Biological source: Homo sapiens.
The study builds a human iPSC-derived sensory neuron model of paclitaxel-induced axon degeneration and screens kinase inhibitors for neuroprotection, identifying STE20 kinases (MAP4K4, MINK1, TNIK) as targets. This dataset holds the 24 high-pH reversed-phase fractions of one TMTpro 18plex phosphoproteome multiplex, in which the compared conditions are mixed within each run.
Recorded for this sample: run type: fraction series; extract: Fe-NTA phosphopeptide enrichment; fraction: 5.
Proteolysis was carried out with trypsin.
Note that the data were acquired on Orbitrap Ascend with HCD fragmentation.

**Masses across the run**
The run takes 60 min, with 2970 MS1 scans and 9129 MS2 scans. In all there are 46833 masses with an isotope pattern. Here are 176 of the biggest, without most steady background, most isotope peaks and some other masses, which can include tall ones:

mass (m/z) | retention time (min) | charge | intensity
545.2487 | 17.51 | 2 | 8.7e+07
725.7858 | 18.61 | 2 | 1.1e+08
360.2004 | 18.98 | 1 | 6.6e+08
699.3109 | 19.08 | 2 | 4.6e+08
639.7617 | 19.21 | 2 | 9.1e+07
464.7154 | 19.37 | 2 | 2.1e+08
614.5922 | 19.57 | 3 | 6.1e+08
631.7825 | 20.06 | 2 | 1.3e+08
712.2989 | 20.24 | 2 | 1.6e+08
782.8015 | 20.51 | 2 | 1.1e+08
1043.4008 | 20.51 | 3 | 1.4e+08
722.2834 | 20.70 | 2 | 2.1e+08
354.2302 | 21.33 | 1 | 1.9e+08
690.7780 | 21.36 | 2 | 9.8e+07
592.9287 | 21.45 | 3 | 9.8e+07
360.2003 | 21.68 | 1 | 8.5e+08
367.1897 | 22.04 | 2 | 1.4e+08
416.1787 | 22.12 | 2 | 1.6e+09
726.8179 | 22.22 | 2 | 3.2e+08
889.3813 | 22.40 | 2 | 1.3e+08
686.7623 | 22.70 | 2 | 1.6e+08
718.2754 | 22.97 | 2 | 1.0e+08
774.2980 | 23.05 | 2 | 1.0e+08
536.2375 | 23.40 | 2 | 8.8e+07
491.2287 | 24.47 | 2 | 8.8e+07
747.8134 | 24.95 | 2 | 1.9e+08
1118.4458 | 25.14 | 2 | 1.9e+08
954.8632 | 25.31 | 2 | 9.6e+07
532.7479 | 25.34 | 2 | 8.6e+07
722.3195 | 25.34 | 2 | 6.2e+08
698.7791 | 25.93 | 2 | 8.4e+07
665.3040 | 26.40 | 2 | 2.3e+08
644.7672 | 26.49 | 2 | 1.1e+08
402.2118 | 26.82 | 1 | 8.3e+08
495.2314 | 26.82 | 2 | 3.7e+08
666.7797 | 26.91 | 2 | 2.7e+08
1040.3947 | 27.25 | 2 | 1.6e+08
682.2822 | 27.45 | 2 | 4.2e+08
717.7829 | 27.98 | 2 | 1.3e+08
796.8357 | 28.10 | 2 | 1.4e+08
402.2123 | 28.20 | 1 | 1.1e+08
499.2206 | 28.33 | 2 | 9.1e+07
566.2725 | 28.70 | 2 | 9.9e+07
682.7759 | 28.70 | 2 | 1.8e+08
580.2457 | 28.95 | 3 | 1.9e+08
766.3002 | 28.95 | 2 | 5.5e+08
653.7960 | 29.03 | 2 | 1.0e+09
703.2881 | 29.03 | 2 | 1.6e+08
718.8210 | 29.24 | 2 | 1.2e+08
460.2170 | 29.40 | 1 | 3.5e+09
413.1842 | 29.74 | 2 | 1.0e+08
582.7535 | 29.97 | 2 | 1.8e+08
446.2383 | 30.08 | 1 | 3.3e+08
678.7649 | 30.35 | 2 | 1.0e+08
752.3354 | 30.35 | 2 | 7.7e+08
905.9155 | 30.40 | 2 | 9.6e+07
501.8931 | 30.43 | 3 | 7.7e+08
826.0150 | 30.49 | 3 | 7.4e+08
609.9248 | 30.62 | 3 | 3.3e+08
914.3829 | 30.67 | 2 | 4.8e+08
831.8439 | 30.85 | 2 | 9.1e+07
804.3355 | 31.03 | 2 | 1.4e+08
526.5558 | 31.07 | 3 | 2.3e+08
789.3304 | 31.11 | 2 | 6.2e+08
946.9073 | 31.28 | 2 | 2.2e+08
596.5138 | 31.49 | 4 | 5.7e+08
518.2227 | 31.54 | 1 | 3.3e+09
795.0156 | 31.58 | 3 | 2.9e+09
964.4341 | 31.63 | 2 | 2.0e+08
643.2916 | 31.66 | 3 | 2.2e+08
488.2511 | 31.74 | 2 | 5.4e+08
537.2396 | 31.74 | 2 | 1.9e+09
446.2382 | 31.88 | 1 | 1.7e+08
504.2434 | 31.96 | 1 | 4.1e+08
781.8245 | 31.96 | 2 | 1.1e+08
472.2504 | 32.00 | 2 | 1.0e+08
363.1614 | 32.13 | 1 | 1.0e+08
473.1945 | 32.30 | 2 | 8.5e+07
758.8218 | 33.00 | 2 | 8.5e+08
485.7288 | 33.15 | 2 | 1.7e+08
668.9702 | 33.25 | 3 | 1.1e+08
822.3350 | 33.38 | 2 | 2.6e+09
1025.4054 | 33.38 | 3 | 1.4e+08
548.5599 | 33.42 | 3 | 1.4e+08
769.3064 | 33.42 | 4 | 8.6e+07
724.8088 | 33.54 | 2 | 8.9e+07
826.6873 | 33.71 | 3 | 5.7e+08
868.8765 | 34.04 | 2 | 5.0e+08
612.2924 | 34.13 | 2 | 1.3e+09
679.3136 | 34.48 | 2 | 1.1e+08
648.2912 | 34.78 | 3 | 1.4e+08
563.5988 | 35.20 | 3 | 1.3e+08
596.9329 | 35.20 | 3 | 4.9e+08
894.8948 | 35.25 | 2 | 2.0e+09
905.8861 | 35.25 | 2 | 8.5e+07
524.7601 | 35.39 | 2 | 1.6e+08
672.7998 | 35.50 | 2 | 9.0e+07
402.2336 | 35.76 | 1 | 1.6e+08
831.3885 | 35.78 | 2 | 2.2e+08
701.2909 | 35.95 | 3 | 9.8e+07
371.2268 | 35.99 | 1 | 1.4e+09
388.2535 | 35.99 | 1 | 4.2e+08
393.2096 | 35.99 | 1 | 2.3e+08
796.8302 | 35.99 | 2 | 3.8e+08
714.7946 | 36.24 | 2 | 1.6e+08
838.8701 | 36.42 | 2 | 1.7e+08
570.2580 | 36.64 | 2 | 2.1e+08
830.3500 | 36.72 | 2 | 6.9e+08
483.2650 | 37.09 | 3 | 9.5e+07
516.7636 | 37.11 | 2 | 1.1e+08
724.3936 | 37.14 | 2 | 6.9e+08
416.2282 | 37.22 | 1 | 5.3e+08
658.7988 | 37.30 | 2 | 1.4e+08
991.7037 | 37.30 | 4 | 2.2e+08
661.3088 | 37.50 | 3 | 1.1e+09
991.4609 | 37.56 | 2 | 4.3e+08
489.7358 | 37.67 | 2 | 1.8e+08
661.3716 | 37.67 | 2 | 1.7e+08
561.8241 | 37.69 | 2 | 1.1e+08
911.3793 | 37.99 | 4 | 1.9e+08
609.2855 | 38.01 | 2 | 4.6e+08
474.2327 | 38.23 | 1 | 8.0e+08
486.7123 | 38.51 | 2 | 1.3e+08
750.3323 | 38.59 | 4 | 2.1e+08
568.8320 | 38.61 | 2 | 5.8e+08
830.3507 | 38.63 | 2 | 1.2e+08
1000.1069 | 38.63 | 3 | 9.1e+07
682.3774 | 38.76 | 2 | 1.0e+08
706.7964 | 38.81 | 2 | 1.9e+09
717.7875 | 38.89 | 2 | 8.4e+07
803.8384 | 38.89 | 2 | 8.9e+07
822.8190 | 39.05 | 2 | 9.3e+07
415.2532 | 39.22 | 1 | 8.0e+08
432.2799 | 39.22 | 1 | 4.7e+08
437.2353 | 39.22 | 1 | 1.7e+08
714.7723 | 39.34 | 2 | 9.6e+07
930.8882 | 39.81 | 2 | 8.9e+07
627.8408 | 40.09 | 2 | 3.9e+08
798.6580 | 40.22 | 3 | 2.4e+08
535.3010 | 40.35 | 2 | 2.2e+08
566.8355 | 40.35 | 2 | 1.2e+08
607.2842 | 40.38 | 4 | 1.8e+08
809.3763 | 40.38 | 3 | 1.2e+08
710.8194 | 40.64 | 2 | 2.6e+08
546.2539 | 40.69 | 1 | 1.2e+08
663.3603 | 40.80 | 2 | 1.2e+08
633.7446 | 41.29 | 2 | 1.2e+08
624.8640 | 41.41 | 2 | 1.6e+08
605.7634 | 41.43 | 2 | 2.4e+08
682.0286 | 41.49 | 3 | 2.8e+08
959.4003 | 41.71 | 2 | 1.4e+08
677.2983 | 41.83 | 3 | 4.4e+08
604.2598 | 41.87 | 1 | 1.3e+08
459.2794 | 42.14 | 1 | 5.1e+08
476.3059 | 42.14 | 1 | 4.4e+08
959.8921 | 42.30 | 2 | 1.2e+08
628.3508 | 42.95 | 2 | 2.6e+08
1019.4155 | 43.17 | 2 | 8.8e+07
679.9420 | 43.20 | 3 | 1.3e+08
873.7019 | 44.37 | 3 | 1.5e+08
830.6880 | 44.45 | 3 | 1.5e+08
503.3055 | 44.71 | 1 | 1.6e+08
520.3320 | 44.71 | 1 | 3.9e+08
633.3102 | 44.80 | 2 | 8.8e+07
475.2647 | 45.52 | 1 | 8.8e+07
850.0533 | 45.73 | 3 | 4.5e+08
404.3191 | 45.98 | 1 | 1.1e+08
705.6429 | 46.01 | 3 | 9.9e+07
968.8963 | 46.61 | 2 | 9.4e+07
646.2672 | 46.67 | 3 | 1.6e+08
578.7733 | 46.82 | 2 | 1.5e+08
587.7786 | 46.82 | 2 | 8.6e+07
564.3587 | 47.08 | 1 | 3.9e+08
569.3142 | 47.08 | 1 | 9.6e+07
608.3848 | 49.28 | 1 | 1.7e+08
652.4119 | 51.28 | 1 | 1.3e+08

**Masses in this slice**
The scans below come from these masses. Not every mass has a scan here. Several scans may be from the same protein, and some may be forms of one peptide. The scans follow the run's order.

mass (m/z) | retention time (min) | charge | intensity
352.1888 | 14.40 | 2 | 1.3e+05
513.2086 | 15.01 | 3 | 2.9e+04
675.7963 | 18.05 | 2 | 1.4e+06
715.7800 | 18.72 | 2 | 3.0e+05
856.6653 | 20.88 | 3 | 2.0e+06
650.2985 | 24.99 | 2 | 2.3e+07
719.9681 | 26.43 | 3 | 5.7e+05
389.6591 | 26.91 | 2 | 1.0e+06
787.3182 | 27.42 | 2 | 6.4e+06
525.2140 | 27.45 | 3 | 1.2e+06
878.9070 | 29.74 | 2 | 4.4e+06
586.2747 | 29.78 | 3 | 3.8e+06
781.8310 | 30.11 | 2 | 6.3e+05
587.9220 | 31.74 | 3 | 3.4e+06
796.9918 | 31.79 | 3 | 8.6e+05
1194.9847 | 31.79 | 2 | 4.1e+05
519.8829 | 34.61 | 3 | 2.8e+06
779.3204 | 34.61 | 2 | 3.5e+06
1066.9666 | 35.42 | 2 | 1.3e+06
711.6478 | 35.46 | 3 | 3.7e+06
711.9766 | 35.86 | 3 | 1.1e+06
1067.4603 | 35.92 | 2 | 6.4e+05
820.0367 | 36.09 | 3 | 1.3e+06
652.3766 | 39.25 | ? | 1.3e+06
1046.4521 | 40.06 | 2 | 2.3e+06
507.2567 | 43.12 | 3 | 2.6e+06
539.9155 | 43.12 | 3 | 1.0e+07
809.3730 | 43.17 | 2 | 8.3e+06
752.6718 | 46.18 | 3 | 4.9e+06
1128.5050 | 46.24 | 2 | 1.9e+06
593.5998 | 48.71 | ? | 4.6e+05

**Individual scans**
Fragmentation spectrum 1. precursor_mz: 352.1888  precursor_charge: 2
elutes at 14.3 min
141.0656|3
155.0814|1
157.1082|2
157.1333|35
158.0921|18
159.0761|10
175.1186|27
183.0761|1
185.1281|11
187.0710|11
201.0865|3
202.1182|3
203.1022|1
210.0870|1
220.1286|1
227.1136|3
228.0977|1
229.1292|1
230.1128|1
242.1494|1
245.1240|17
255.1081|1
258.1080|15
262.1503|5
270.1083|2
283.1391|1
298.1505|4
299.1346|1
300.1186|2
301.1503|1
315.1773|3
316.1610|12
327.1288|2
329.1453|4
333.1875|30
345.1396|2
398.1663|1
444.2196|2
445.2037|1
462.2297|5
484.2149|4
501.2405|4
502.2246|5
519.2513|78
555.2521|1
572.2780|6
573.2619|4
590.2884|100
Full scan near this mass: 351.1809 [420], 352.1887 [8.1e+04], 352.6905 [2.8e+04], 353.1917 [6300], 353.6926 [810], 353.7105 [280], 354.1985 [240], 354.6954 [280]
Peptide call: no peptide assigned

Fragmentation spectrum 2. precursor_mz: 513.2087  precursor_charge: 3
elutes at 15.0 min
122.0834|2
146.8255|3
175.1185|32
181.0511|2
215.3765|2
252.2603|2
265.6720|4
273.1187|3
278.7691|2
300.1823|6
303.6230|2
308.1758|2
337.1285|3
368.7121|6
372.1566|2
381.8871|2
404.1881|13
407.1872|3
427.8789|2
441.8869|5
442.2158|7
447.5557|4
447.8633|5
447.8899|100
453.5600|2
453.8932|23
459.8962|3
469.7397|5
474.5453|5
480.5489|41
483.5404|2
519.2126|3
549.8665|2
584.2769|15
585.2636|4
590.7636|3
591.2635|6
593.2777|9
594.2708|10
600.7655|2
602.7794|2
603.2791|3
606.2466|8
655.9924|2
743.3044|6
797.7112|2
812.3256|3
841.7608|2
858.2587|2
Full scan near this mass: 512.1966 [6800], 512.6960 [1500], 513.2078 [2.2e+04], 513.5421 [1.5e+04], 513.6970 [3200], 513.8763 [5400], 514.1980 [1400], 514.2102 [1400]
Peptide call: (tmtpro)-S(ph)RS(ph)HSDNDR (prob. 0.99)
From: Serine/arginine-rich splicing factor 10 (SRSF10, O75494)
Labelled peaks: 175.1185 y_1, 265.6720 b_2-H3PO4^2, 273.1187 y_2-NH3, 303.6230 y_5^2, 372.1566 y_6^2, 404.1881 y_3, 480.5489 prec-H3PO4^3, 519.2126 y_4, 606.2466 y_5, 743.3044 y_6, 812.3256 y_7-H3PO4

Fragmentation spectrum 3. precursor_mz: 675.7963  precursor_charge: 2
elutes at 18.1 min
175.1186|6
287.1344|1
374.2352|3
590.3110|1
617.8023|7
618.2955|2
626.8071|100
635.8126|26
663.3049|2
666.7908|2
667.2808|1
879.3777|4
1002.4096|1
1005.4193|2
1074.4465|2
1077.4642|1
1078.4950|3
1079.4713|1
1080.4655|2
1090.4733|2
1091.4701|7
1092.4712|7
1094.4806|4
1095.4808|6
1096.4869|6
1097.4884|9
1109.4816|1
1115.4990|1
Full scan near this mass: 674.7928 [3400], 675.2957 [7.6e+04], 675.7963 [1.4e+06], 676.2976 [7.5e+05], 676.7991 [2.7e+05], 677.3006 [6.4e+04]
Peptide call: (tmtpro)-S(ph)SENSSAER (prob. 0.90)
From: Transcription factor 7-like 2 (TCF7L2, Q9NQB0)
Labelled peaks: 175.1186 y_1, 287.1344 y_2-NH3, 590.3110 b_3-H3PO4, 626.8071 prec-H3PO4^2, 663.3049 y_6, 666.7908 prec-H2O^2, 667.2808 prec-NH3^2, 879.3777 y_8, 1078.4950 b_8-H3PO4

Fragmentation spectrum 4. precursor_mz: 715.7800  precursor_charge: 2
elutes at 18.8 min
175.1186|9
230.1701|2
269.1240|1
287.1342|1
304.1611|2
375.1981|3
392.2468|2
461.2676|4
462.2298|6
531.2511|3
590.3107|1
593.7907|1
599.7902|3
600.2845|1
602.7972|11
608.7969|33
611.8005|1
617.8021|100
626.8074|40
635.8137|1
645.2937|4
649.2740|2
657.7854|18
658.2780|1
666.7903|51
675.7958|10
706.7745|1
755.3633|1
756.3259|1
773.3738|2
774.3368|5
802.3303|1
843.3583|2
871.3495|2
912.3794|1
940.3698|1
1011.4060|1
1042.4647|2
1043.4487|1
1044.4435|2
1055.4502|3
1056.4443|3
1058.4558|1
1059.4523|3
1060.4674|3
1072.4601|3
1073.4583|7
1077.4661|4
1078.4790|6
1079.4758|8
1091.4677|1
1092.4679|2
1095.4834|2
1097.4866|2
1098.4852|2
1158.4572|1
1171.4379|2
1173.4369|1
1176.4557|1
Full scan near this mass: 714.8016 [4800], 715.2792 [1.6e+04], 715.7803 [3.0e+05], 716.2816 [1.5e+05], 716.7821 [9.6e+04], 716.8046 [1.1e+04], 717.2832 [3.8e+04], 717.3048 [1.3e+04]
Peptide call: (tmtpro)-SS(ph)ENS(ph)SAER (prob. 0.95)
From: Transcription factor 7-like 2 (TCF7L2, Q9NQB0)
Labelled peaks: 175.1186 y_1, 287.1342 y_2-NH3, 304.1611 y_2, 375.1981 y_3, 392.2468 b_1, 461.2676 b_2-H3PO4, 462.2298 y_4, 531.2511 a_2, 590.3107 b_3-H3PO4, 645.2937 y_6-H3PO4, 666.7903 prec-H3PO4^2, 706.7745 prec-H2O^2, 774.3368 y_7-H3PO4, 802.3303 b_4, 871.3495 b_5-H3PO4, 1158.4572 b_8-H3PO4

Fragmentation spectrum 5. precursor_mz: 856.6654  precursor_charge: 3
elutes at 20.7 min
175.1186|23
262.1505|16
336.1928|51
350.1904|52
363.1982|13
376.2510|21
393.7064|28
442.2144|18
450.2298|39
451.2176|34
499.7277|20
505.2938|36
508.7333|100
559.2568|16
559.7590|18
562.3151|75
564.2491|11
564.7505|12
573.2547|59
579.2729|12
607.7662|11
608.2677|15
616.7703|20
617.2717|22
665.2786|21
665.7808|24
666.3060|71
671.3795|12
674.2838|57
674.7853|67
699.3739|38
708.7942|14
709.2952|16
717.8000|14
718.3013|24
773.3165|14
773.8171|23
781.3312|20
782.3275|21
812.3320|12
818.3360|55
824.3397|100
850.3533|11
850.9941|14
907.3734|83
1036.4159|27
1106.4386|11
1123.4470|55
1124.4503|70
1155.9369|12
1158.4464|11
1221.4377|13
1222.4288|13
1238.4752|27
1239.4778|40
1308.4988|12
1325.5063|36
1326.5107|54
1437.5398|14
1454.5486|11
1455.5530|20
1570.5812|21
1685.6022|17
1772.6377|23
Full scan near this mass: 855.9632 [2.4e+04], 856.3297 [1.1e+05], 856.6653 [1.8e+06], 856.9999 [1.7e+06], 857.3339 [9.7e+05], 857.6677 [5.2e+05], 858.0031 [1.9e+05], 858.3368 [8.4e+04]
Peptide call: (tmtpro)-AEGHSDDESDSEGS(ph)DSESTSR (prob. 0.99)
From: Serine/threonine-protein kinase 26 (STK26, Q9P289)
Labelled peaks: 175.1186 y_1, 262.1505 y_2, 350.1904 b_4^2, 363.1982 y_3, 376.2510 b_1, 393.7064 b_5^2, 442.2144 b_6-H2O^2, 450.2298 y_4, 451.2176 b_6^2, 499.7277 b_7-H2O^2, 505.2938 b_2, 508.7333 b_7^2, 562.3151 b_3, 564.2491 b_8-H2O^2, 564.7505 b_8-H2O^2 iso1, 573.2547 b_8^2, 579.2729 y_5, 607.7662 b_9-H2O^2, 608.2677 b_9-H2O^2 iso1, 616.7703 b_9^2, 617.2717 b_9^2 iso1, 665.2786 b_10-H2O^2, 665.7808 b_10-H2O^2 iso1, 666.3060 y_6, 671.3795 a_4, 674.2838 b_10^2, 674.7853 b_10^2 iso1, 699.3739 b_4, 708.7942 b_11-H2O^2, 709.2952 b_11-H2O^2 iso1, 717.8000 b_11^2, 718.3013 b_11^2 iso1, 773.3165 b_12-H2O^2, 773.8171 b_12-H2O^2 iso1, 781.3312 y_7, 782.3275 b_12^2, 850.3533 y_8-H3PO4, 850.9941 prec-NH3^3, 907.3734 y_9-H3PO4, 1036.4159 y_10-H3PO4, 1123.4470 y_11-H3PO4, 1124.4503 y_11-H3PO4 iso1, 1238.4752 y_12-H3PO4, 1239.4778 y_12-H3PO4 iso1, 1325.5063 y_13-H3PO4, 1326.5107 y_13-H3PO4 iso1, 1454.5486 y_14-H3PO4, 1455.5530 y_14-H3PO4 iso1

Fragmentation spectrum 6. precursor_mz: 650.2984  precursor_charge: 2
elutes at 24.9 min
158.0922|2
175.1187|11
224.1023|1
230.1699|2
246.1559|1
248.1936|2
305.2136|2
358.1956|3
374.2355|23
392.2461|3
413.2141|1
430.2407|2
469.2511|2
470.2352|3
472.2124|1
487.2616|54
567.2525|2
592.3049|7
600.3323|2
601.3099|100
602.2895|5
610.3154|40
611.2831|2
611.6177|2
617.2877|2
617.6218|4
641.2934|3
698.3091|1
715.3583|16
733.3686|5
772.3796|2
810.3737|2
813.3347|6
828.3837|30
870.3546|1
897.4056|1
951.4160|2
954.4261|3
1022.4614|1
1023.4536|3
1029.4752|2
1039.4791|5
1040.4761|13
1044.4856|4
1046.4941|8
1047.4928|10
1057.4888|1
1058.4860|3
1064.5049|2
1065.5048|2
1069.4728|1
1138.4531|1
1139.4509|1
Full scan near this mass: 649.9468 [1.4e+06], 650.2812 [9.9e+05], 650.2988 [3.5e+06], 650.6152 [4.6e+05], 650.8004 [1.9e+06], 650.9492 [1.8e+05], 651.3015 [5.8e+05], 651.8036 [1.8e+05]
Peptide call: (tmtpro)-S(ph)PEDGPSAR (prob. 0.99)
From: Arf-GAP with SH3 domain, ANK repeat and PH domain-containing protein 3 (ASAP3, Q8TDY4)
Labelled peaks: 158.0922 y_1-NH3, 175.1187 y_1, 246.1559 y_2, 305.2136 cleaved tag, 413.2141 y_4-NH3, 430.2407 y_4, 469.2511 y_5-H2O, 470.2352 y_5-NH3, 472.2124 b_1, 487.2616 y_5, 600.3323 b_3-H3PO4, 601.3099 prec-H3PO4^2, 602.2895 y_6, 641.2934 prec-H2O^2, 698.3091 b_3, 715.3583 b_4-H3PO4, 772.3796 b_5-H3PO4, 810.3737 y_8-H2O, 813.3347 b_4, 828.3837 y_8, 870.3546 b_5

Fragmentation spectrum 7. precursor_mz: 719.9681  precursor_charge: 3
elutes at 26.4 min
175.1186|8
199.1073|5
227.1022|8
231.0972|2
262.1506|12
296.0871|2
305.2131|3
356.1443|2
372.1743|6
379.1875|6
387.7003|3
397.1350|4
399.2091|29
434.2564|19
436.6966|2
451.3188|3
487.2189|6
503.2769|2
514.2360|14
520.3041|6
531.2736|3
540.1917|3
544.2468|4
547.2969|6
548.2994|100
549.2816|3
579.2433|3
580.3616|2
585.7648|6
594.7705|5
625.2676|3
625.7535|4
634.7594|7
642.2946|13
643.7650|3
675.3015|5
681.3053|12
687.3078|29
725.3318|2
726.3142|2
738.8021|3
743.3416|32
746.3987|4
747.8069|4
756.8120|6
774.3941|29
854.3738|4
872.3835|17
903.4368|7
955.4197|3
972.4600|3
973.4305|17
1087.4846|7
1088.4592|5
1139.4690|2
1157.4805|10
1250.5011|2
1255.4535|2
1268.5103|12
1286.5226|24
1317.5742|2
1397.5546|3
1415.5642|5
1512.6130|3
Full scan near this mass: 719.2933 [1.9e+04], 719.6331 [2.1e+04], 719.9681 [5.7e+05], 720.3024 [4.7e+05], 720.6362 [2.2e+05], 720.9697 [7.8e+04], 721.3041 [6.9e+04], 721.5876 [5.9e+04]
Peptide call: (tmtpro)-ENPEES(ph)DTETQDHSR (prob. 0.99)
From: Oxysterol-binding protein-related protein 5 (OSBPL5, Q9H0X9)
Labelled peaks: 175.1186 y_1, 199.1073 int. PE-CO, 227.1022 int. PE, 231.0972 int. TE, 262.1506 y_2, 305.2131 cleaved tag, 356.1443 int. PEE, 372.1743 y_6^2, 399.2091 y_3, 434.2564 b_1, 436.6966 y_7^2, 487.2189 y_8^2, 514.2360 y_4, 520.3041 a_2, 531.2736 b_2-NH3, 548.2994 b_2, 579.2433 y_10-H3PO4^2, 625.2676 y_5-NH3, 642.2946 y_5, 643.7650 y_11-H3PO4^2, 687.3078 prec-H3PO4^3, 725.3318 y_6-H2O, 726.3142 y_6-NH3, 743.3416 y_6, 746.3987 a_4, 756.8120 y_13-H3PO4^2, 774.3941 b_4, 854.3738 y_7-H2O, 872.3835 y_7, 903.4368 b_5, 955.4197 y_8-H2O, 972.4600 b_6-H3PO4, 973.4305 y_8, 1087.4846 b_7-H3PO4, 1088.4592 y_9, 1157.4805 y_10-H3PO4, 1255.4535 y_10, 1317.5742 b_9-H3PO4, 1512.6130 y_13-H3PO4

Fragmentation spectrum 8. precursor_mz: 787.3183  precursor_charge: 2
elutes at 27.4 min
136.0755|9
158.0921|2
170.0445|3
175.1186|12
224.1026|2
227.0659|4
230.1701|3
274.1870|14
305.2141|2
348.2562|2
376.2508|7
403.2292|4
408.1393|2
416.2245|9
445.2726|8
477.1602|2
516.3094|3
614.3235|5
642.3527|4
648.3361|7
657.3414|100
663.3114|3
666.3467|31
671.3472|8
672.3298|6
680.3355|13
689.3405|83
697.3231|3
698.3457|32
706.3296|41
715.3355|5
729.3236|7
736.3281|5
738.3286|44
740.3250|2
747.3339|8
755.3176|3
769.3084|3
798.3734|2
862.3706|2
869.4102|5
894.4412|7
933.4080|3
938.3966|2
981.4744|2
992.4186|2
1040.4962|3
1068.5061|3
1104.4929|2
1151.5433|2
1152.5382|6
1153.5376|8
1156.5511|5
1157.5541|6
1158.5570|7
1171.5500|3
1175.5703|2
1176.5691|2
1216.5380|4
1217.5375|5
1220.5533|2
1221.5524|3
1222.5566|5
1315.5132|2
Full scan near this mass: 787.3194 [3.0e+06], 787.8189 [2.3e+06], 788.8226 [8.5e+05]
Peptide call: (tmtpro)-AS(ph)AGS(ph)GM(ox)EEVR (prob. 0.99)
From: Transmembrane protein 47 (TMEM47, Q9BQJ4)
Labelled peaks: 158.0921 y_1-NH3, 175.1186 y_1, 274.1870 y_2, 305.2141 cleaved tag, 348.2562 a_1, 376.2508 b_1, 403.2292 y_3, 445.2726 b_2-H3PO4, 516.3094 b_3-H3PO4, 672.3298 y_6-CH4SO, 736.3281 y_6, 738.3286 prec-H3PO4^2, 740.3250 b_5-H3PO4, 755.3176 prec-CH4SO^2, 862.3706 y_8-H3PO4, 933.4080 y_9-H3PO4

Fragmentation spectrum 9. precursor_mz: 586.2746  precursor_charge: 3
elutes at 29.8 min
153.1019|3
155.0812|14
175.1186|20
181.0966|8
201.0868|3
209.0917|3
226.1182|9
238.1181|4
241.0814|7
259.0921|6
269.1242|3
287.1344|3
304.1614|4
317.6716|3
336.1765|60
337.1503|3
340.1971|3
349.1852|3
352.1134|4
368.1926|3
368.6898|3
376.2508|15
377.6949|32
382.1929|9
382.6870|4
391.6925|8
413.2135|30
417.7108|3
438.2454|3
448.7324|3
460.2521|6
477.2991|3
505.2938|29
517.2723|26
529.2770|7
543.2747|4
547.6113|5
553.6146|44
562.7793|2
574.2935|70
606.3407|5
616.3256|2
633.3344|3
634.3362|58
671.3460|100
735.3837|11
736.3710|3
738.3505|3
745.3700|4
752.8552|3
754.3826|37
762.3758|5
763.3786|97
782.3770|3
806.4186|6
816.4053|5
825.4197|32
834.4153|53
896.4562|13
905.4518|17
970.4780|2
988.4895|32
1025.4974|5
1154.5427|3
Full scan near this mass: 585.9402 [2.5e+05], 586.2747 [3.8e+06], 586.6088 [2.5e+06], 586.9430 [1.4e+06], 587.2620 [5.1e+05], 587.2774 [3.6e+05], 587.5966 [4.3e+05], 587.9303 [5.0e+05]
Peptide call: (tmtpro)-AEEEAAT(ph)PGGGVER (prob. 0.99)
From: Sal-like protein 2 (SALL2, Q9Y467)
Labelled peaks: 155.0812 int. PG, 175.1186 y_1, 201.0868 int. EA, 241.0814 int. EE-H2O, 259.0921 int. EE, 269.1242 int. PGGG, 287.1344 y_2-NH3, 304.1614 y_2, 336.1765 y_7^2, 368.1926 int. PGGGV, 376.2508 b_1, 377.6949 y_8-H3PO4^2, 413.2135 y_9-H3PO4^2, 448.7324 y_10-H3PO4^2, 460.2521 y_4, 477.2991 a_2, 505.2938 b_2, 517.2723 y_5, 553.6146 prec-H3PO4^3, 574.2935 y_6, 606.3407 a_3, 616.3256 b_3-H2O, 634.3362 b_3, 671.3460 y_7, 735.3837 a_4, 745.3700 b_4-H2O, 754.3826 y_8-H3PO4, 763.3786 b_4, 806.4186 a_5, 816.4053 b_5-H2O, 825.4197 y_9-H3PO4, 834.4153 b_5, 896.4562 y_10-H3PO4, 905.4518 b_6, 988.4895 b_7-H3PO4, 1025.4974 y_11-H3PO4, 1154.5427 y_12-H3PO4

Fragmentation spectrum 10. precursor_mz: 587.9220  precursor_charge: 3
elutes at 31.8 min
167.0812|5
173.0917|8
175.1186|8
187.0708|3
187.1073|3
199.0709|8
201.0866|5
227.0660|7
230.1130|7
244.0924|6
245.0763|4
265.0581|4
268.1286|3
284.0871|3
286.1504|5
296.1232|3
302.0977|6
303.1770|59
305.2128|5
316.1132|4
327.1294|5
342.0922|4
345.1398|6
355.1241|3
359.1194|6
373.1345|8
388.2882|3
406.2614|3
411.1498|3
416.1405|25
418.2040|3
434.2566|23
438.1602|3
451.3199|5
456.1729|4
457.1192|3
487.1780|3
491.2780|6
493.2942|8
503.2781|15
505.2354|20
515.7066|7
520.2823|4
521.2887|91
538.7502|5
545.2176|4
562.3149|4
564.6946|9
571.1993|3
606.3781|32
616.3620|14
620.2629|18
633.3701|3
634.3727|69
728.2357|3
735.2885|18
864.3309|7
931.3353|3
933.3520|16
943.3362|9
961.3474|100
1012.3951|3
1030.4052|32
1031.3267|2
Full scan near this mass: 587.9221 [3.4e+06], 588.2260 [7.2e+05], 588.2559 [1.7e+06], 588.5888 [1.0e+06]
Peptide call: (tmtpro)-ESLPS(ph)EDDSDQR (prob. 0.99)
From: Inactive tyrosine-protein kinase PRAG1 (PRAG1, Q86YV5)
Labelled peaks: 175.1186 y_1, 227.0660 int. ED-H2O, 244.0924 int. DQ, 245.0763 int. ED, 265.0581 int. PS(ph), 286.1504 y_2-NH3, 303.1770 y_2, 305.2128 cleaved tag, 406.2614 a_1, 418.2040 y_3, 434.2566 b_1, 493.2942 a_2, 503.2781 b_2-H2O, 505.2354 y_4, 515.7066 y_9-H3PO4^2, 521.2887 b_2, 564.6946 y_9^2, 606.3781 a_3, 616.3620 b_3-H2O, 620.2629 y_5, 634.3727 b_3, 735.2885 y_6, 864.3309 y_7, 933.3520 y_8-H3PO4, 1030.4052 y_9-H3PO4, 1031.3267 y_8

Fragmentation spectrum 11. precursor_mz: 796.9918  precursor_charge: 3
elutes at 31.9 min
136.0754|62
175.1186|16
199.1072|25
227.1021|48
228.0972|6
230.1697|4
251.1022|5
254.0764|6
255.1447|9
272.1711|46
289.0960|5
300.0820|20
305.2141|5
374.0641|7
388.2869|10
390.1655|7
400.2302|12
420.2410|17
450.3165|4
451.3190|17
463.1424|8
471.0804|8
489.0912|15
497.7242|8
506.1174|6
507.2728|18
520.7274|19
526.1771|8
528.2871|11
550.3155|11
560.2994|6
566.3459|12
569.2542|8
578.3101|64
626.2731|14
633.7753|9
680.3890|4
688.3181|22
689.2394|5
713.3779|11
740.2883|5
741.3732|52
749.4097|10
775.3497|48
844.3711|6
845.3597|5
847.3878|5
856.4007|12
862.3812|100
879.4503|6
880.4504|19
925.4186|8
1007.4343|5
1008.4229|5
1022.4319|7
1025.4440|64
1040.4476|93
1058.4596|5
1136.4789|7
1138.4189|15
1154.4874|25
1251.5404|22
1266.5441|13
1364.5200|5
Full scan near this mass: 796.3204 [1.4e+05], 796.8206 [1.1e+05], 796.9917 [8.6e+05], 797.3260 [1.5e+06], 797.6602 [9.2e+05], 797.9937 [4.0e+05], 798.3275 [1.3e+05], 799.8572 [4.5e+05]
Peptide call: (tmtpro)-DSAYDS(ph)DPEYSSC(cam)QQPR (prob. 0.99)
From: Spermatogenesis-associated protein 6 (SPATA6, Q9NWH7)
Labelled peaks: 136.0754 immonium Y, 175.1186 y_1, 199.1072 int. PE-CO, 227.1021 int. PE, 251.1022 int. YS, 255.1447 y_2-NH3, 272.1711 y_2, 289.0960 int. C(cam)Q, 305.2141 cleaved tag, 390.1655 int. PEY, 400.2302 y_3, 420.2410 b_1, 507.2728 b_2, 528.2871 y_4, 550.3155 a_3, 560.2994 b_3-H2O, 578.3101 b_3, 626.2731 y_10^2, 688.3181 y_5, 713.3779 a_4, 741.3732 b_4, 775.3497 y_6, 844.3711 y_7-H2O, 845.3597 y_7-NH3, 856.4007 b_5, 862.3812 y_7, 925.4186 b_6-H3PO4, 1007.4343 y_8-H2O, 1008.4229 y_8-NH3, 1025.4440 y_8, 1040.4476 b_7-H3PO4, 1136.4789 y_9-H2O, 1138.4189 b_7, 1154.4874 y_9, 1251.5404 y_10, 1266.5441 b_9-H3PO4, 1364.5200 b_9

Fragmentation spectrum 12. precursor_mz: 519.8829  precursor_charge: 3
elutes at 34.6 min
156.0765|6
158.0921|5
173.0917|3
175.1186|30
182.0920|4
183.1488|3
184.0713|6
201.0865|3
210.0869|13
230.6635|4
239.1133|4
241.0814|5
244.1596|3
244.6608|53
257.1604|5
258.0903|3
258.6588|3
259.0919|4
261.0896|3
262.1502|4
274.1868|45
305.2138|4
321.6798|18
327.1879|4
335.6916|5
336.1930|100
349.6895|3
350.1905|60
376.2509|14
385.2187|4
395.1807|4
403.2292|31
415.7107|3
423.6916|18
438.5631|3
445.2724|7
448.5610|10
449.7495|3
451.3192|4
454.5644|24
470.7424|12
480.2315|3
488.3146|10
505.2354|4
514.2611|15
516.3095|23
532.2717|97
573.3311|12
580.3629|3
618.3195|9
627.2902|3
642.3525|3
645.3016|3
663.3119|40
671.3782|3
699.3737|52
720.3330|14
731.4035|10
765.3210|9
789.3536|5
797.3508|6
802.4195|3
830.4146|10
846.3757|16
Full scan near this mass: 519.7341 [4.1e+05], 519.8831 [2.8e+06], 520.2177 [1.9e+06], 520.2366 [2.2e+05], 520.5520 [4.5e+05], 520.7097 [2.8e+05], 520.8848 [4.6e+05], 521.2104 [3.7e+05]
Relative to scan 8, this peptide measures about 16.00 Da lighter. The peaks in common include that scan's b_1, y_1, y_2 and y_3. Moved by the same mass: scan 8's y_6 to 720.3330.
Peptide call: (tmtpro)-AS(ph)AGS(ph)GMEEVR (prob. 0.99)
From: Transmembrane protein 47 (TMEM47, Q9BQJ4)
Labelled peaks: 158.0921 y_1-NH3, 175.1186 y_1, 241.0814 int. EE-H2O, 257.1604 y_2-NH3, 259.0919 int. EE, 261.0896 int. ME, 274.1868 y_2, 305.2138 cleaved tag, 376.2509 b_1, 385.2187 y_3-H2O, 395.1807 y_7-H3PO4^2, 403.2292 y_3, 423.6916 y_8-H3PO4^2, 445.2724 b_2-H3PO4, 514.2611 y_4-H2O, 516.3095 b_3-H3PO4, 532.2717 y_4, 573.3311 b_4-H3PO4, 645.3016 y_5-H2O, 663.3119 y_5, 720.3330 y_6, 789.3536 y_7-H3PO4, 797.3508 b_6-H3PO4, 846.3757 y_8-H3PO4

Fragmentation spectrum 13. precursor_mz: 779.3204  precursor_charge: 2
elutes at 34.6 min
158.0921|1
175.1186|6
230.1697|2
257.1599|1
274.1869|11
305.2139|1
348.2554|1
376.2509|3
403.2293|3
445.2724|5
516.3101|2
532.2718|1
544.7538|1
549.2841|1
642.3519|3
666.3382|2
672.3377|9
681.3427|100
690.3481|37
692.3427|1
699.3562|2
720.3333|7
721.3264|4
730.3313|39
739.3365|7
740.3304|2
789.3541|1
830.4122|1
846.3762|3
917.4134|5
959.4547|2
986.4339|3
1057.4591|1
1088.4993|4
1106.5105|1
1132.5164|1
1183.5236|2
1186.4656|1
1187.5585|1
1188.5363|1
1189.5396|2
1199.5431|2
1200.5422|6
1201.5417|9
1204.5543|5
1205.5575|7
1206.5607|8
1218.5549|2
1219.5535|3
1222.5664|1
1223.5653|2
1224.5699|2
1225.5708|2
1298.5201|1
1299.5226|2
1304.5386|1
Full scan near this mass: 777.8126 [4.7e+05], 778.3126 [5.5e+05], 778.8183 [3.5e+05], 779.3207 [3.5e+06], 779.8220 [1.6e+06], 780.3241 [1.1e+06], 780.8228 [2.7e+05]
The same neutral mass as scan 12, in a different charge state and at about the same time. Shared peaks include scan 12's b_1, y_1, y_2, y_3, y_4 and y_6.
Peptide call: (tmtpro)-AS(ph)AGS(ph)GMEEVR (prob. 0.99)
From: Transmembrane protein 47 (TMEM47, Q9BQJ4)
Labelled peaks: 158.0921 y_1-NH3, 175.1186 y_1, 257.1599 y_2-NH3, 274.1869 y_2, 305.2139 cleaved tag, 348.2554 a_1, 376.2509 b_1, 403.2293 y_3, 445.2724 b_2-H3PO4, 516.3101 b_3-H3PO4, 532.2718 y_4, 720.3333 y_6, 730.3313 prec-H3PO4^2, 740.3304 b_5-H3PO4, 789.3541 y_7-H3PO4, 846.3762 y_8-H3PO4, 917.4134 y_9-H3PO4, 1186.4656 b_9-H3PO4

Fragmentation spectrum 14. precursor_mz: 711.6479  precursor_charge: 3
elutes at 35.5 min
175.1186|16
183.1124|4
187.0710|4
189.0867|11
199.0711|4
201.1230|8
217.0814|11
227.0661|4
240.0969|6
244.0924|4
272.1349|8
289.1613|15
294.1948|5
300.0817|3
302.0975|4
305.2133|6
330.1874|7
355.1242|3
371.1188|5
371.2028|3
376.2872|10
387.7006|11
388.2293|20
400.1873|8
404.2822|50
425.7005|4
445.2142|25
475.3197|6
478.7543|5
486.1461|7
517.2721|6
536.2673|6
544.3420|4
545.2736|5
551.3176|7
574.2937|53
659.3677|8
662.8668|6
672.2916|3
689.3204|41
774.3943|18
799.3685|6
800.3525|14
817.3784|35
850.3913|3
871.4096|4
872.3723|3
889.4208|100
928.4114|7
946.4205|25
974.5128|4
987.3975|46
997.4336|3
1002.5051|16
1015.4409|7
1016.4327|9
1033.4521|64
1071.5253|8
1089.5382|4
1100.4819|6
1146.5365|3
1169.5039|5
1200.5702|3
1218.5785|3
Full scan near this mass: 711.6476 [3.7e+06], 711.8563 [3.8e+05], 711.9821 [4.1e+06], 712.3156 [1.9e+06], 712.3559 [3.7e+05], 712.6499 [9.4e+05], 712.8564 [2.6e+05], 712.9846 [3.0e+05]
Peptide call: (tmtpro)-VAS(ph)DDDISEQDGEVNR (prob. 0.99)
From: Intermediate filament family orphan 2 (IFFO2, Q5TF58)
Labelled peaks: 175.1186 y_1, 183.1124 int. IS-H2O, 187.0710 int. GE, 189.0867 int. SE-CO, 199.0711 int. SE-H2O, 201.1230 int. IS, 217.0814 int. SE, 244.0924 int. QD, 272.1349 y_2-NH3, 289.1613 y_2, 302.0975 int. DGE, 305.2133 cleaved tag, 371.2028 y_3-NH3, 376.2872 a_1, 388.2293 y_3, 400.1873 y_7-H2O^2, 404.2822 b_1, 475.3197 b_2, 517.2721 y_4, 544.3420 b_3-H3PO4, 574.2937 y_5, 659.3677 b_4-H3PO4, 672.2916 y_6-NH3, 689.3204 y_6, 774.3943 b_5-H3PO4, 799.3685 y_7-H2O, 800.3525 y_7-NH3, 817.3784 y_7, 872.3723 b_5, 889.4208 b_6-H3PO4, 928.4114 y_8-H2O, 946.4205 y_8, 987.3975 b_6, 1002.5051 b_7-H3PO4, 1015.4409 y_9-H2O, 1016.4327 y_9-NH3, 1033.4521 y_9, 1089.5382 b_8-H3PO4, 1100.4819 b_7, 1146.5365 y_10, 1169.5039 b_8-H2O, 1218.5785 b_9-H3PO4

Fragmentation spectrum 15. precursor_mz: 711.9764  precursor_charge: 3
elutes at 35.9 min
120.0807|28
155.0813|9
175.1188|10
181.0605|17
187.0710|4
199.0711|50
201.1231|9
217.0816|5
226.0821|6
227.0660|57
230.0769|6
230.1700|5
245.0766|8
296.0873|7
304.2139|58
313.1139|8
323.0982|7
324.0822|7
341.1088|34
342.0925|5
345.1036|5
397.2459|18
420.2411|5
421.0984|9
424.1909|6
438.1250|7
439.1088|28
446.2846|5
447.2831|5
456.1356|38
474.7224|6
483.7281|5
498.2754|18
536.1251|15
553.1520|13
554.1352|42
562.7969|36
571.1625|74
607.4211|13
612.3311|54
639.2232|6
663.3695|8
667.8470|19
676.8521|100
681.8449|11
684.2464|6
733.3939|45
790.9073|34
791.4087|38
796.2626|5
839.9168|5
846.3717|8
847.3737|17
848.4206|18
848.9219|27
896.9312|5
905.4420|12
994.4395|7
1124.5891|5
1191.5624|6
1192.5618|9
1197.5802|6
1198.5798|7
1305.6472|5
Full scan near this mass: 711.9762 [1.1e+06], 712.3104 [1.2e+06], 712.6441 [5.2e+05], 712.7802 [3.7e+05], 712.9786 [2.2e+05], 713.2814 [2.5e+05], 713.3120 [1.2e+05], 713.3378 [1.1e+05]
Peptide call: (ac)-S(ph)DNDDIEVESDADK(tmtpro)R (prob. 0.99)
From: Isoform 2 of Protein max (MAX, P61244-2)
Labelled peaks: 175.1188 y_1, 187.0710 int. DA, 199.0711 int. ES-H2O, 217.0816 int. ES, 227.0660 b_2-H3PO4, 230.0769 int. DN, 304.2139 y_2^2, 341.1088 b_3-H3PO4, 345.1036 int. DND, 397.2459 y_4^2, 456.1356 b_4-H3PO4, 498.2754 y_6^2, 562.7969 y_7^2, 571.1625 b_5-H3PO4, 607.4211 y_2, 612.3311 y_8^2, 667.8470 y_9-H2O^2, 676.8521 y_9^2, 684.2464 b_6-H3PO4, 733.3939 y_10^2, 790.9073 y_11^2, 791.4087 y_11^2 iso1, 848.4206 y_12^2, 848.9219 y_12^2 iso1, 896.9312 y_13-NH3^2, 905.4420 y_13^2, 1124.5891 y_7

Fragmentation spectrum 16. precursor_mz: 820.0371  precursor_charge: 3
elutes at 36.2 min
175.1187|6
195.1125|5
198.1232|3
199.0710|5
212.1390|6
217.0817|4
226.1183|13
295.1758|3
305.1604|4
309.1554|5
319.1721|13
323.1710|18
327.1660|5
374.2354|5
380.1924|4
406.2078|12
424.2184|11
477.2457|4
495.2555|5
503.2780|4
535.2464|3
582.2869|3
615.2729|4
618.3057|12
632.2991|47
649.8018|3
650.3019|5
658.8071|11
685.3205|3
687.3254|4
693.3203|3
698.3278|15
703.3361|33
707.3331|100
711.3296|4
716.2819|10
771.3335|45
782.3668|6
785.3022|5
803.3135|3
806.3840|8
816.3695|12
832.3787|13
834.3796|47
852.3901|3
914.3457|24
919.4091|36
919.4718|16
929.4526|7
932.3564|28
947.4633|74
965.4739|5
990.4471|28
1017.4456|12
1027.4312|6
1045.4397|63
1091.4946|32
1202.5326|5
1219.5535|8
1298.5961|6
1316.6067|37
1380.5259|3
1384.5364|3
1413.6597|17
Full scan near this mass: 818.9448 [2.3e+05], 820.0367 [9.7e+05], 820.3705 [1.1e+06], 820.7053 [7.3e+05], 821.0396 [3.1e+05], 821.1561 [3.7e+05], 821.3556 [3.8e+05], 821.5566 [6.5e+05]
Peptide call: (tmtpro)-S(ph)EDSELPPQTASEAPSEGSR (prob. 0.99)
From: SH3 and PX domain-containing protein 2A (SH3PXD2A, Q5TCZ1)
Labelled peaks: 175.1187 y_1, 195.1125 int. PP, 198.1232 int. PQ-CO, 199.0710 int. SE-H2O, 217.0817 int. SE, 226.1183 int. PQ, 309.1554 int. PQT-H2O, 319.1721 y_3, 323.1710 int. PPQ, 327.1660 int. PQT, 424.2184 int. PPQT, 495.2555 int. PPQTA, 503.2780 b_2-H3PO4, 535.2464 y_5, 582.2869 int. PPQTAS, 615.2729 y_6-NH3, 618.3057 b_3-H3PO4, 632.2991 y_6, 649.8018 y_13-H2O^2, 650.3019 y_13-H2O^2 iso1, 658.8071 y_13^2, 685.3205 y_7-H2O, 698.3278 y_14-H2O^2, 703.3361 y_7, 707.3331 y_14^2, 716.2819 b_3, 785.3022 b_4-H2O, 803.3135 b_4, 832.3787 y_8, 834.3796 b_5-H3PO4, 914.3457 b_5-H2O, 919.4091 y_9, 932.3564 b_5, 947.4633 b_6-H3PO4, 990.4471 y_10, 1017.4456 a_6, 1027.4312 b_6-H2O, 1045.4397 b_6, 1091.4946 y_11, 1202.5326 y_12-NH3, 1219.5535 y_12, 1298.5961 y_13-H2O, 1316.6067 y_13, 1413.6597 y_14

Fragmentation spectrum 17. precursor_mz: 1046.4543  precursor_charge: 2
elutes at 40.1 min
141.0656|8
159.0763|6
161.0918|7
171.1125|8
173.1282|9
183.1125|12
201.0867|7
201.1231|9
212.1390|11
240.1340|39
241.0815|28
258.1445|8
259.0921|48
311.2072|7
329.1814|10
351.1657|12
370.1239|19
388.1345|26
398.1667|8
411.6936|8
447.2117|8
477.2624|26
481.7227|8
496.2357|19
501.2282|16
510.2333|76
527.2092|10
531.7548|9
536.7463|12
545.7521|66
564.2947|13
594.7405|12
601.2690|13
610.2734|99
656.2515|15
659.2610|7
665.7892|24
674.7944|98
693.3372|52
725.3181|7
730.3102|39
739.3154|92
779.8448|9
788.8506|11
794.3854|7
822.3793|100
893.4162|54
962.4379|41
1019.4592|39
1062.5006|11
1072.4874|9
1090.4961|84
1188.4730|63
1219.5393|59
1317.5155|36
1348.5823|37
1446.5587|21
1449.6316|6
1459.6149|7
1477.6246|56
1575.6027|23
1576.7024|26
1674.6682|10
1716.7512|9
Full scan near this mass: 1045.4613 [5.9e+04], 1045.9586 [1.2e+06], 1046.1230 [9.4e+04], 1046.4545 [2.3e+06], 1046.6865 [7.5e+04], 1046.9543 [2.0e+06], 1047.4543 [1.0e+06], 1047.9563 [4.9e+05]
Peptide call: (tmtpro)-GDSEEAS(ph)GAEEEVGTVAA (prob. 0.99)
From: Sal-like protein 2 (SALL2, Q9Y467)
Labelled peaks: 141.0656 int. GT-H2O, 159.0763 int. GT, 161.0918 y_2, 171.1125 int. VA, 173.1282 int. TV-CO, 183.1125 int. TV-H2O, 201.0867 int. EA, 201.1231 int. TV, 240.1340 int. VGT-H2O, 241.0815 int. EE-H2O, 258.1445 int. VGT, 259.0921 int. EE, 329.1814 int. GTVA, 370.1239 int. EEE-H2O, 388.1345 int. EEE, 477.2624 b_2, 564.2947 b_3, 693.3372 b_4, 794.3854 a_5, 822.3793 b_5, 893.4162 b_6, 962.4379 b_7-H3PO4, 1019.4592 b_8-H3PO4, 1090.4961 b_9-H3PO4, 1188.4730 b_9, 1219.5393 b_10-H3PO4, 1317.5155 b_10, 1348.5823 b_11-H3PO4, 1446.5587 b_11, 1477.6246 b_12-H3PO4, 1575.6027 b_12, 1576.7024 b_13-H3PO4, 1674.6682 b_13

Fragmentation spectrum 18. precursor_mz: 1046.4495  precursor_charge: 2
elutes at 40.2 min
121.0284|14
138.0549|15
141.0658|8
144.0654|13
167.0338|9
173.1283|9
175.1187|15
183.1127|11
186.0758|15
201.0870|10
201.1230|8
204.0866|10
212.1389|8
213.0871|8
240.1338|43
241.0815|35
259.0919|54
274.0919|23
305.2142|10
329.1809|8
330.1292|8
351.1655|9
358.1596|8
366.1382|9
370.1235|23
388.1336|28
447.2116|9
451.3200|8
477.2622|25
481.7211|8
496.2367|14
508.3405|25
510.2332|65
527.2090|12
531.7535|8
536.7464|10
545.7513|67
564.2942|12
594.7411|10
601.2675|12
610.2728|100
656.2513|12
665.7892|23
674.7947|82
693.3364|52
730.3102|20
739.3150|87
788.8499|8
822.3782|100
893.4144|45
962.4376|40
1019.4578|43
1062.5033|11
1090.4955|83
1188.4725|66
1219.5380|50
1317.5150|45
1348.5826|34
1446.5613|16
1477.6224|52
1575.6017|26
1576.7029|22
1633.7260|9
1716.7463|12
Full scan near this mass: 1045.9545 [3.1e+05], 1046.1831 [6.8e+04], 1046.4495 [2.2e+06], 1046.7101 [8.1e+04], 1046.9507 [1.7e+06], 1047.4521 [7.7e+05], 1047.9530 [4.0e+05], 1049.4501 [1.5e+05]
The same precursor as scan 17 and at about the same time. The peaks in common include that scan's b_3, b_4, b_5, b_6, b_9, b_10, b_11 and b_12.
Peptide call: (tmtpro)-GDSEEAS(ph)GAEEEVGTVAA (prob. 0.99)
From: Sal-like protein 2 (SALL2, Q9Y467)
Labelled peaks: 173.1283 int. TV-CO, 183.1127 int. TV-H2O, 201.0870 int. EA, 201.1230 int. TV, 241.0815 int. EE-H2O, 259.0919 int. EE, 305.2142 cleaved tag, 329.1809 int. GTVA, 330.1292 int. EEA, 358.1596 int. EEV, 370.1235 int. EEE-H2O, 388.1336 int. EEE, 477.2622 b_2, 564.2942 b_3, 693.3364 b_4, 822.3782 b_5, 893.4144 b_6, 962.4376 b_7-H3PO4, 1019.4578 b_8-H3PO4, 1090.4955 b_9-H3PO4, 1188.4725 b_9, 1219.5380 b_10-H3PO4, 1317.5150 b_10, 1348.5826 b_11-H3PO4, 1446.5613 b_11, 1477.6224 b_12-H3PO4, 1575.6017 b_12, 1576.7029 b_13-H3PO4, 1633.7260 b_14-H3PO4

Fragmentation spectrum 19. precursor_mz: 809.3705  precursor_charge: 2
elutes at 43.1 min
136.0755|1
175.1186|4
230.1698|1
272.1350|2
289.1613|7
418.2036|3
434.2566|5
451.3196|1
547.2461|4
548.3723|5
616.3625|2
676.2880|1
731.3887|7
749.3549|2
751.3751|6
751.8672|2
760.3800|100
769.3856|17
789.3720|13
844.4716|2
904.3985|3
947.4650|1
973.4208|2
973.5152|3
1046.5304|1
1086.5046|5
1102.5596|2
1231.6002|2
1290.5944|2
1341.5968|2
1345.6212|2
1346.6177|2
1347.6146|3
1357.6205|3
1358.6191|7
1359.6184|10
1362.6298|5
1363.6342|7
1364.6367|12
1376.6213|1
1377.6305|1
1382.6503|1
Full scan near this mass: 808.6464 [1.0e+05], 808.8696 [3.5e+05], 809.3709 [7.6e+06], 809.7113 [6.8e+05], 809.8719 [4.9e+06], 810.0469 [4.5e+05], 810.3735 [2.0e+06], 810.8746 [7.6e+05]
Peptide call: (tmtpro)-ELS(ph)DLEEENR (prob. 0.99)
From: Cytospin-B (SPECC1, Q5M775)
Labelled peaks: 175.1186 y_1, 272.1350 y_2-NH3, 289.1613 y_2, 418.2036 y_3, 434.2566 b_1, 547.2461 y_4, 616.3625 b_3-H3PO4, 676.2880 y_5, 731.3887 b_4-H3PO4, 760.3800 prec-H3PO4^2, 789.3720 y_6, 844.4716 b_5-H3PO4, 904.3985 y_7, 973.4208 y_8-H3PO4, 973.5152 b_6-H3PO4, 1086.5046 y_9-H3PO4, 1102.5596 b_7-H3PO4, 1231.6002 b_8-H3PO4

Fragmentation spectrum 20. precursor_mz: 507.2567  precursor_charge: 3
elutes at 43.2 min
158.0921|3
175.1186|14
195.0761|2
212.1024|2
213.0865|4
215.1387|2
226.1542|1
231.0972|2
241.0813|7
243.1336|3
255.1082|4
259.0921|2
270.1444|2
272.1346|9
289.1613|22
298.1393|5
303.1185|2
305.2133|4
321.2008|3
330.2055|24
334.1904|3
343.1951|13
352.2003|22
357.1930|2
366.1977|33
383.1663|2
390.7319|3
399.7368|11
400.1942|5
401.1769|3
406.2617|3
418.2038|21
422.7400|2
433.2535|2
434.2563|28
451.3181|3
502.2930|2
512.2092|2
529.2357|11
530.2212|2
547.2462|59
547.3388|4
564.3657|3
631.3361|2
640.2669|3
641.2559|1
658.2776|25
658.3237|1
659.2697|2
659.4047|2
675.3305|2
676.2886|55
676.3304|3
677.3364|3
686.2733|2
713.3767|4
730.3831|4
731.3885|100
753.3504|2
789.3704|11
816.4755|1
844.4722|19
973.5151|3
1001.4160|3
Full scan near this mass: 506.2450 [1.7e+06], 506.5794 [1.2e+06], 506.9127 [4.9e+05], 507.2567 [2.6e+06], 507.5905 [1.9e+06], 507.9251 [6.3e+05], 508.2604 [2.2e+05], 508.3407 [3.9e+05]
Against scan 19, this peptide measures about 97.98 Da lighter. Recurring here: that scan's b_1, y_1, y_2, y_3, y_4, y_5 and y_6.
Peptide call: (tmtpro)-ELS(-h2o)DLEEENR (prob. 0.85)
From: Cytospin-B (SPECC1, Q5M775)
Labelled peaks: 158.0921 y_1-NH3, 175.1186 y_1, 215.1387 int. LE-CO, 231.0972 int. EE-CO, 241.0813 int. EE-H2O, 243.1336 int. LE, 259.0921 int. EE, 272.1346 y_2-NH3, 289.1613 y_2, 298.1393 int. LS(-h2o)D, 305.2133 cleaved tag, 400.1942 y_3-H2O, 401.1769 y_3-NH3, 406.2617 a_1, 418.2038 y_3, 434.2563 b_1, 529.2357 y_4-H2O, 530.2212 y_4-NH3, 547.2462 y_4, 547.3388 b_2, 658.2776 y_5-H2O, 676.2886 y_5, 713.3767 b_4-H2O, 731.3885 b_4, 789.3704 y_6, 816.4755 a_5, 844.4722 b_5, 973.5151 b_6

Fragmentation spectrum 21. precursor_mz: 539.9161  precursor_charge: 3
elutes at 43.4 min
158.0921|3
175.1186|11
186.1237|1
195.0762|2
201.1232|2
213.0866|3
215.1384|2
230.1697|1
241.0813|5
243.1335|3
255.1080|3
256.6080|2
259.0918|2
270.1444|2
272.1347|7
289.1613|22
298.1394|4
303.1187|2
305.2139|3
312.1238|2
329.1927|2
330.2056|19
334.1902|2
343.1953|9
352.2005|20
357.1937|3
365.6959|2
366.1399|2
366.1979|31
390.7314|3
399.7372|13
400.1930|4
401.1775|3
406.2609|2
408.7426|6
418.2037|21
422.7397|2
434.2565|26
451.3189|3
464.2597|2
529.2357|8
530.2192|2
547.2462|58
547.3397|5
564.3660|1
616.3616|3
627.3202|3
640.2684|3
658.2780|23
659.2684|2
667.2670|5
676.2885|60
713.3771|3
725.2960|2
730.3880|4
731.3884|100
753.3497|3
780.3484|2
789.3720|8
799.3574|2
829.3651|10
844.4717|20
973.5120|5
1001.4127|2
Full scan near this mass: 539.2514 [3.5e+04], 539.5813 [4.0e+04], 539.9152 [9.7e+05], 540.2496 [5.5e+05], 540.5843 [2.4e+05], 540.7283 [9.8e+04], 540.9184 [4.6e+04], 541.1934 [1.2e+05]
The same neutral mass as scan 19, in a different charge state and at about the same time. Shared peaks include scan 19's b_1, y_1, y_2, y_3, y_4, y_5 and y_6.
Peptide call: (tmtpro)-ELS(ph)DLEEENR (prob. 0.99)
From: Cytospin-B (SPECC1, Q5M775)
Labelled peaks: 158.0921 y_1-NH3, 175.1186 y_1, 215.1384 int. LE-CO, 241.0813 int. EE-H2O, 243.1335 int. LE, 259.0918 int. EE, 272.1347 y_2-NH3, 289.1613 y_2, 305.2139 cleaved tag, 400.1930 y_3-H2O, 401.1775 y_3-NH3, 406.2609 a_1, 418.2037 y_3, 434.2565 b_1, 529.2357 y_4-H2O, 530.2192 y_4-NH3, 547.2462 y_4, 547.3397 b_2, 616.3616 b_3-H3PO4, 658.2780 y_5-H2O, 659.2684 y_5-NH3, 676.2885 y_5, 731.3884 b_4-H3PO4, 789.3720 y_6, 829.3651 b_4, 844.4717 b_5-H3PO4, 973.5120 b_6-H3PO4

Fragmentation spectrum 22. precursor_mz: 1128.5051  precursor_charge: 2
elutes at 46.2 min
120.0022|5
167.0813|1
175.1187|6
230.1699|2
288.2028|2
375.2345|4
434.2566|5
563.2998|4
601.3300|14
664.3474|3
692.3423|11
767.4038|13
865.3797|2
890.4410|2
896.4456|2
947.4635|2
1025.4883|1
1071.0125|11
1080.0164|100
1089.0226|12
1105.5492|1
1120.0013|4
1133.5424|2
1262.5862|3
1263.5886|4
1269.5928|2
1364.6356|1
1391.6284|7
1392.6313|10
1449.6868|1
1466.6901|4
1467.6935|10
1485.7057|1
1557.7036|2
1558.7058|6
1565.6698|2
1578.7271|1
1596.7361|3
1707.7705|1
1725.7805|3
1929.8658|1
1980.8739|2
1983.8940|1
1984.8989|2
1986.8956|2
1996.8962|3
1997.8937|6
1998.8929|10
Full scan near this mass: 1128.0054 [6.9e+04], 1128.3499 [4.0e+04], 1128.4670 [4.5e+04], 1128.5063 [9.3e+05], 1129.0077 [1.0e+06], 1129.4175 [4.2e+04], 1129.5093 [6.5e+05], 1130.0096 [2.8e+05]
Peptide call: (tmtpro)-EEEPTGWEEPS(ph)PESIR (prob. 0.99)
From: Trinucleotide repeat-containing gene 6A protein (TNRC6A, Q8NDV7)
Labelled peaks: 175.1187 y_1, 288.2028 y_2, 375.2345 y_3, 434.2566 b_1, 563.2998 b_2, 601.3300 y_5, 664.3474 a_3, 692.3423 b_3, 767.4038 y_7-H3PO4, 865.3797 y_7, 890.4410 b_5, 896.4456 y_8-H3PO4, 947.4635 b_6, 1025.4883 y_9-H3PO4, 1105.5492 a_7, 1133.5424 b_7, 1262.5862 b_8, 1263.5886 b_8 iso1, 1391.6284 b_9, 1392.6313 b_9 iso1, 1466.6901 y_13-H3PO4, 1557.7036 b_11-H3PO4

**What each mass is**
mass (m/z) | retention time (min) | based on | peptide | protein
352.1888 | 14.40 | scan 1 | unassigned | -
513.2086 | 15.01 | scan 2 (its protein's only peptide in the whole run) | (tmtpro)-S(ph)RS(ph)HSDNDR | SRSF10 (rests on one peptide)
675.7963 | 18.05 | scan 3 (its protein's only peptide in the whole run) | (tmtpro)-S(ph)SENSSAER | TCF7L2 (rests on one peptide)
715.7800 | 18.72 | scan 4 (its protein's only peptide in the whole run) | (tmtpro)-SS(ph)ENS(ph)SAER | TCF7L2 (rests on one peptide)
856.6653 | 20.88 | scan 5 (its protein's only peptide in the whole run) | (tmtpro)-AEGHSDDESDSEGS(ph)DSESTSR | STK26 (rests on one peptide)
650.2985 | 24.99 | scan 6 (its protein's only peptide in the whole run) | (tmtpro)-S(ph)PEDGPSAR | ASAP3 (rests on one peptide)
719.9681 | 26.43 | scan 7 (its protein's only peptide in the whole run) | (tmtpro)-ENPEES(ph)DTETQDHSR | OSBPL5 (rests on one peptide)
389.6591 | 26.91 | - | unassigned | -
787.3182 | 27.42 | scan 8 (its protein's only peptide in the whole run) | (tmtpro)-AS(ph)AGS(ph)GM(ox)EEVR | TMEM47 (rests on one peptide)
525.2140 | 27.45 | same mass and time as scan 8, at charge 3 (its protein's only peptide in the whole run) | (tmtpro)-AS(ph)AGS(ph)GM(ox)EEVR | TMEM47 (rests on one peptide)
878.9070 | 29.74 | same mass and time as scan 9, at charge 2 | (tmtpro)-AEEEAAT(ph)PGGGVER | SALL2
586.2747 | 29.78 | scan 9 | (tmtpro)-AEEEAAT(ph)PGGGVER | SALL2
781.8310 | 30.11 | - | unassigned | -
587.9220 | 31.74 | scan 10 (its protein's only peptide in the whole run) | (tmtpro)-ESLPS(ph)EDDSDQR | PRAG1 (rests on one peptide)
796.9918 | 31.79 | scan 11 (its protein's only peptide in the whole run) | (tmtpro)-DSAYDS(ph)DPEYSSC(cam)QQPR | SPATA6 (rests on one peptide)
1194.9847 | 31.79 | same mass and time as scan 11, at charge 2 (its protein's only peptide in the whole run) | (tmtpro)-DSAYDS(ph)DPEYSSC(cam)QQPR | SPATA6 (rests on one peptide)
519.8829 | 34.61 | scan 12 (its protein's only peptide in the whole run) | (tmtpro)-AS(ph)AGS(ph)GMEEVR | TMEM47 (rests on one peptide)
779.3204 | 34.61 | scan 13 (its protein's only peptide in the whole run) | (tmtpro)-AS(ph)AGS(ph)GMEEVR | TMEM47 (rests on one peptide)
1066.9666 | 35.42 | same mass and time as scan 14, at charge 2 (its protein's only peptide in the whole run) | (tmtpro)-VAS(ph)DDDISEQDGEVNR | IFFO2 (rests on one peptide)
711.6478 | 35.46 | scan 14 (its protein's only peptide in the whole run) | (tmtpro)-VAS(ph)DDDISEQDGEVNR | IFFO2 (rests on one peptide)
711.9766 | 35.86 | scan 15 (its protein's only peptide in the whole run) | (ac)-S(ph)DNDDIEVESDADK(tmtpro)R | MAX (rests on one peptide)
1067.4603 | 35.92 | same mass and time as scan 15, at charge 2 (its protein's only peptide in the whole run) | (ac)-S(ph)DNDDIEVESDADK(tmtpro)R | MAX (rests on one peptide)
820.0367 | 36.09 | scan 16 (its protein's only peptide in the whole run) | (tmtpro)-S(ph)EDSELPPQTASEAPSEGSR | SH3PXD2A (rests on one peptide)
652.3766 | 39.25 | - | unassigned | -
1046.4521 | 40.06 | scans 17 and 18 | (tmtpro)-GDSEEAS(ph)GAEEEVGTVAA | SALL2
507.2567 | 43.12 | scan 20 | (tmtpro)-ELS(-h2o)DLEEENR | SPECC1
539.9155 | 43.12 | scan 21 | (tmtpro)-ELS(ph)DLEEENR | SPECC1
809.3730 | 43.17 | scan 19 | (tmtpro)-ELS(ph)DLEEENR | SPECC1
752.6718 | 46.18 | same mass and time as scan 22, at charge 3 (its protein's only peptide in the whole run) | (tmtpro)-EEEPTGWEEPS(ph)PESIR | TNRC6A (rests on one peptide)
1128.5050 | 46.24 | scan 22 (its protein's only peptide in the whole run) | (tmtpro)-EEEPTGWEEPS(ph)PESIR | TNRC6A (rests on one peptide)
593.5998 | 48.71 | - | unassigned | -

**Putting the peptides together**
- Scans 9, 17 and 18: 2 peptides of Sal-like protein 2 (SALL2, Q9Y467). These scans cover residues 461-474 and 800-817 of its 1007 residues.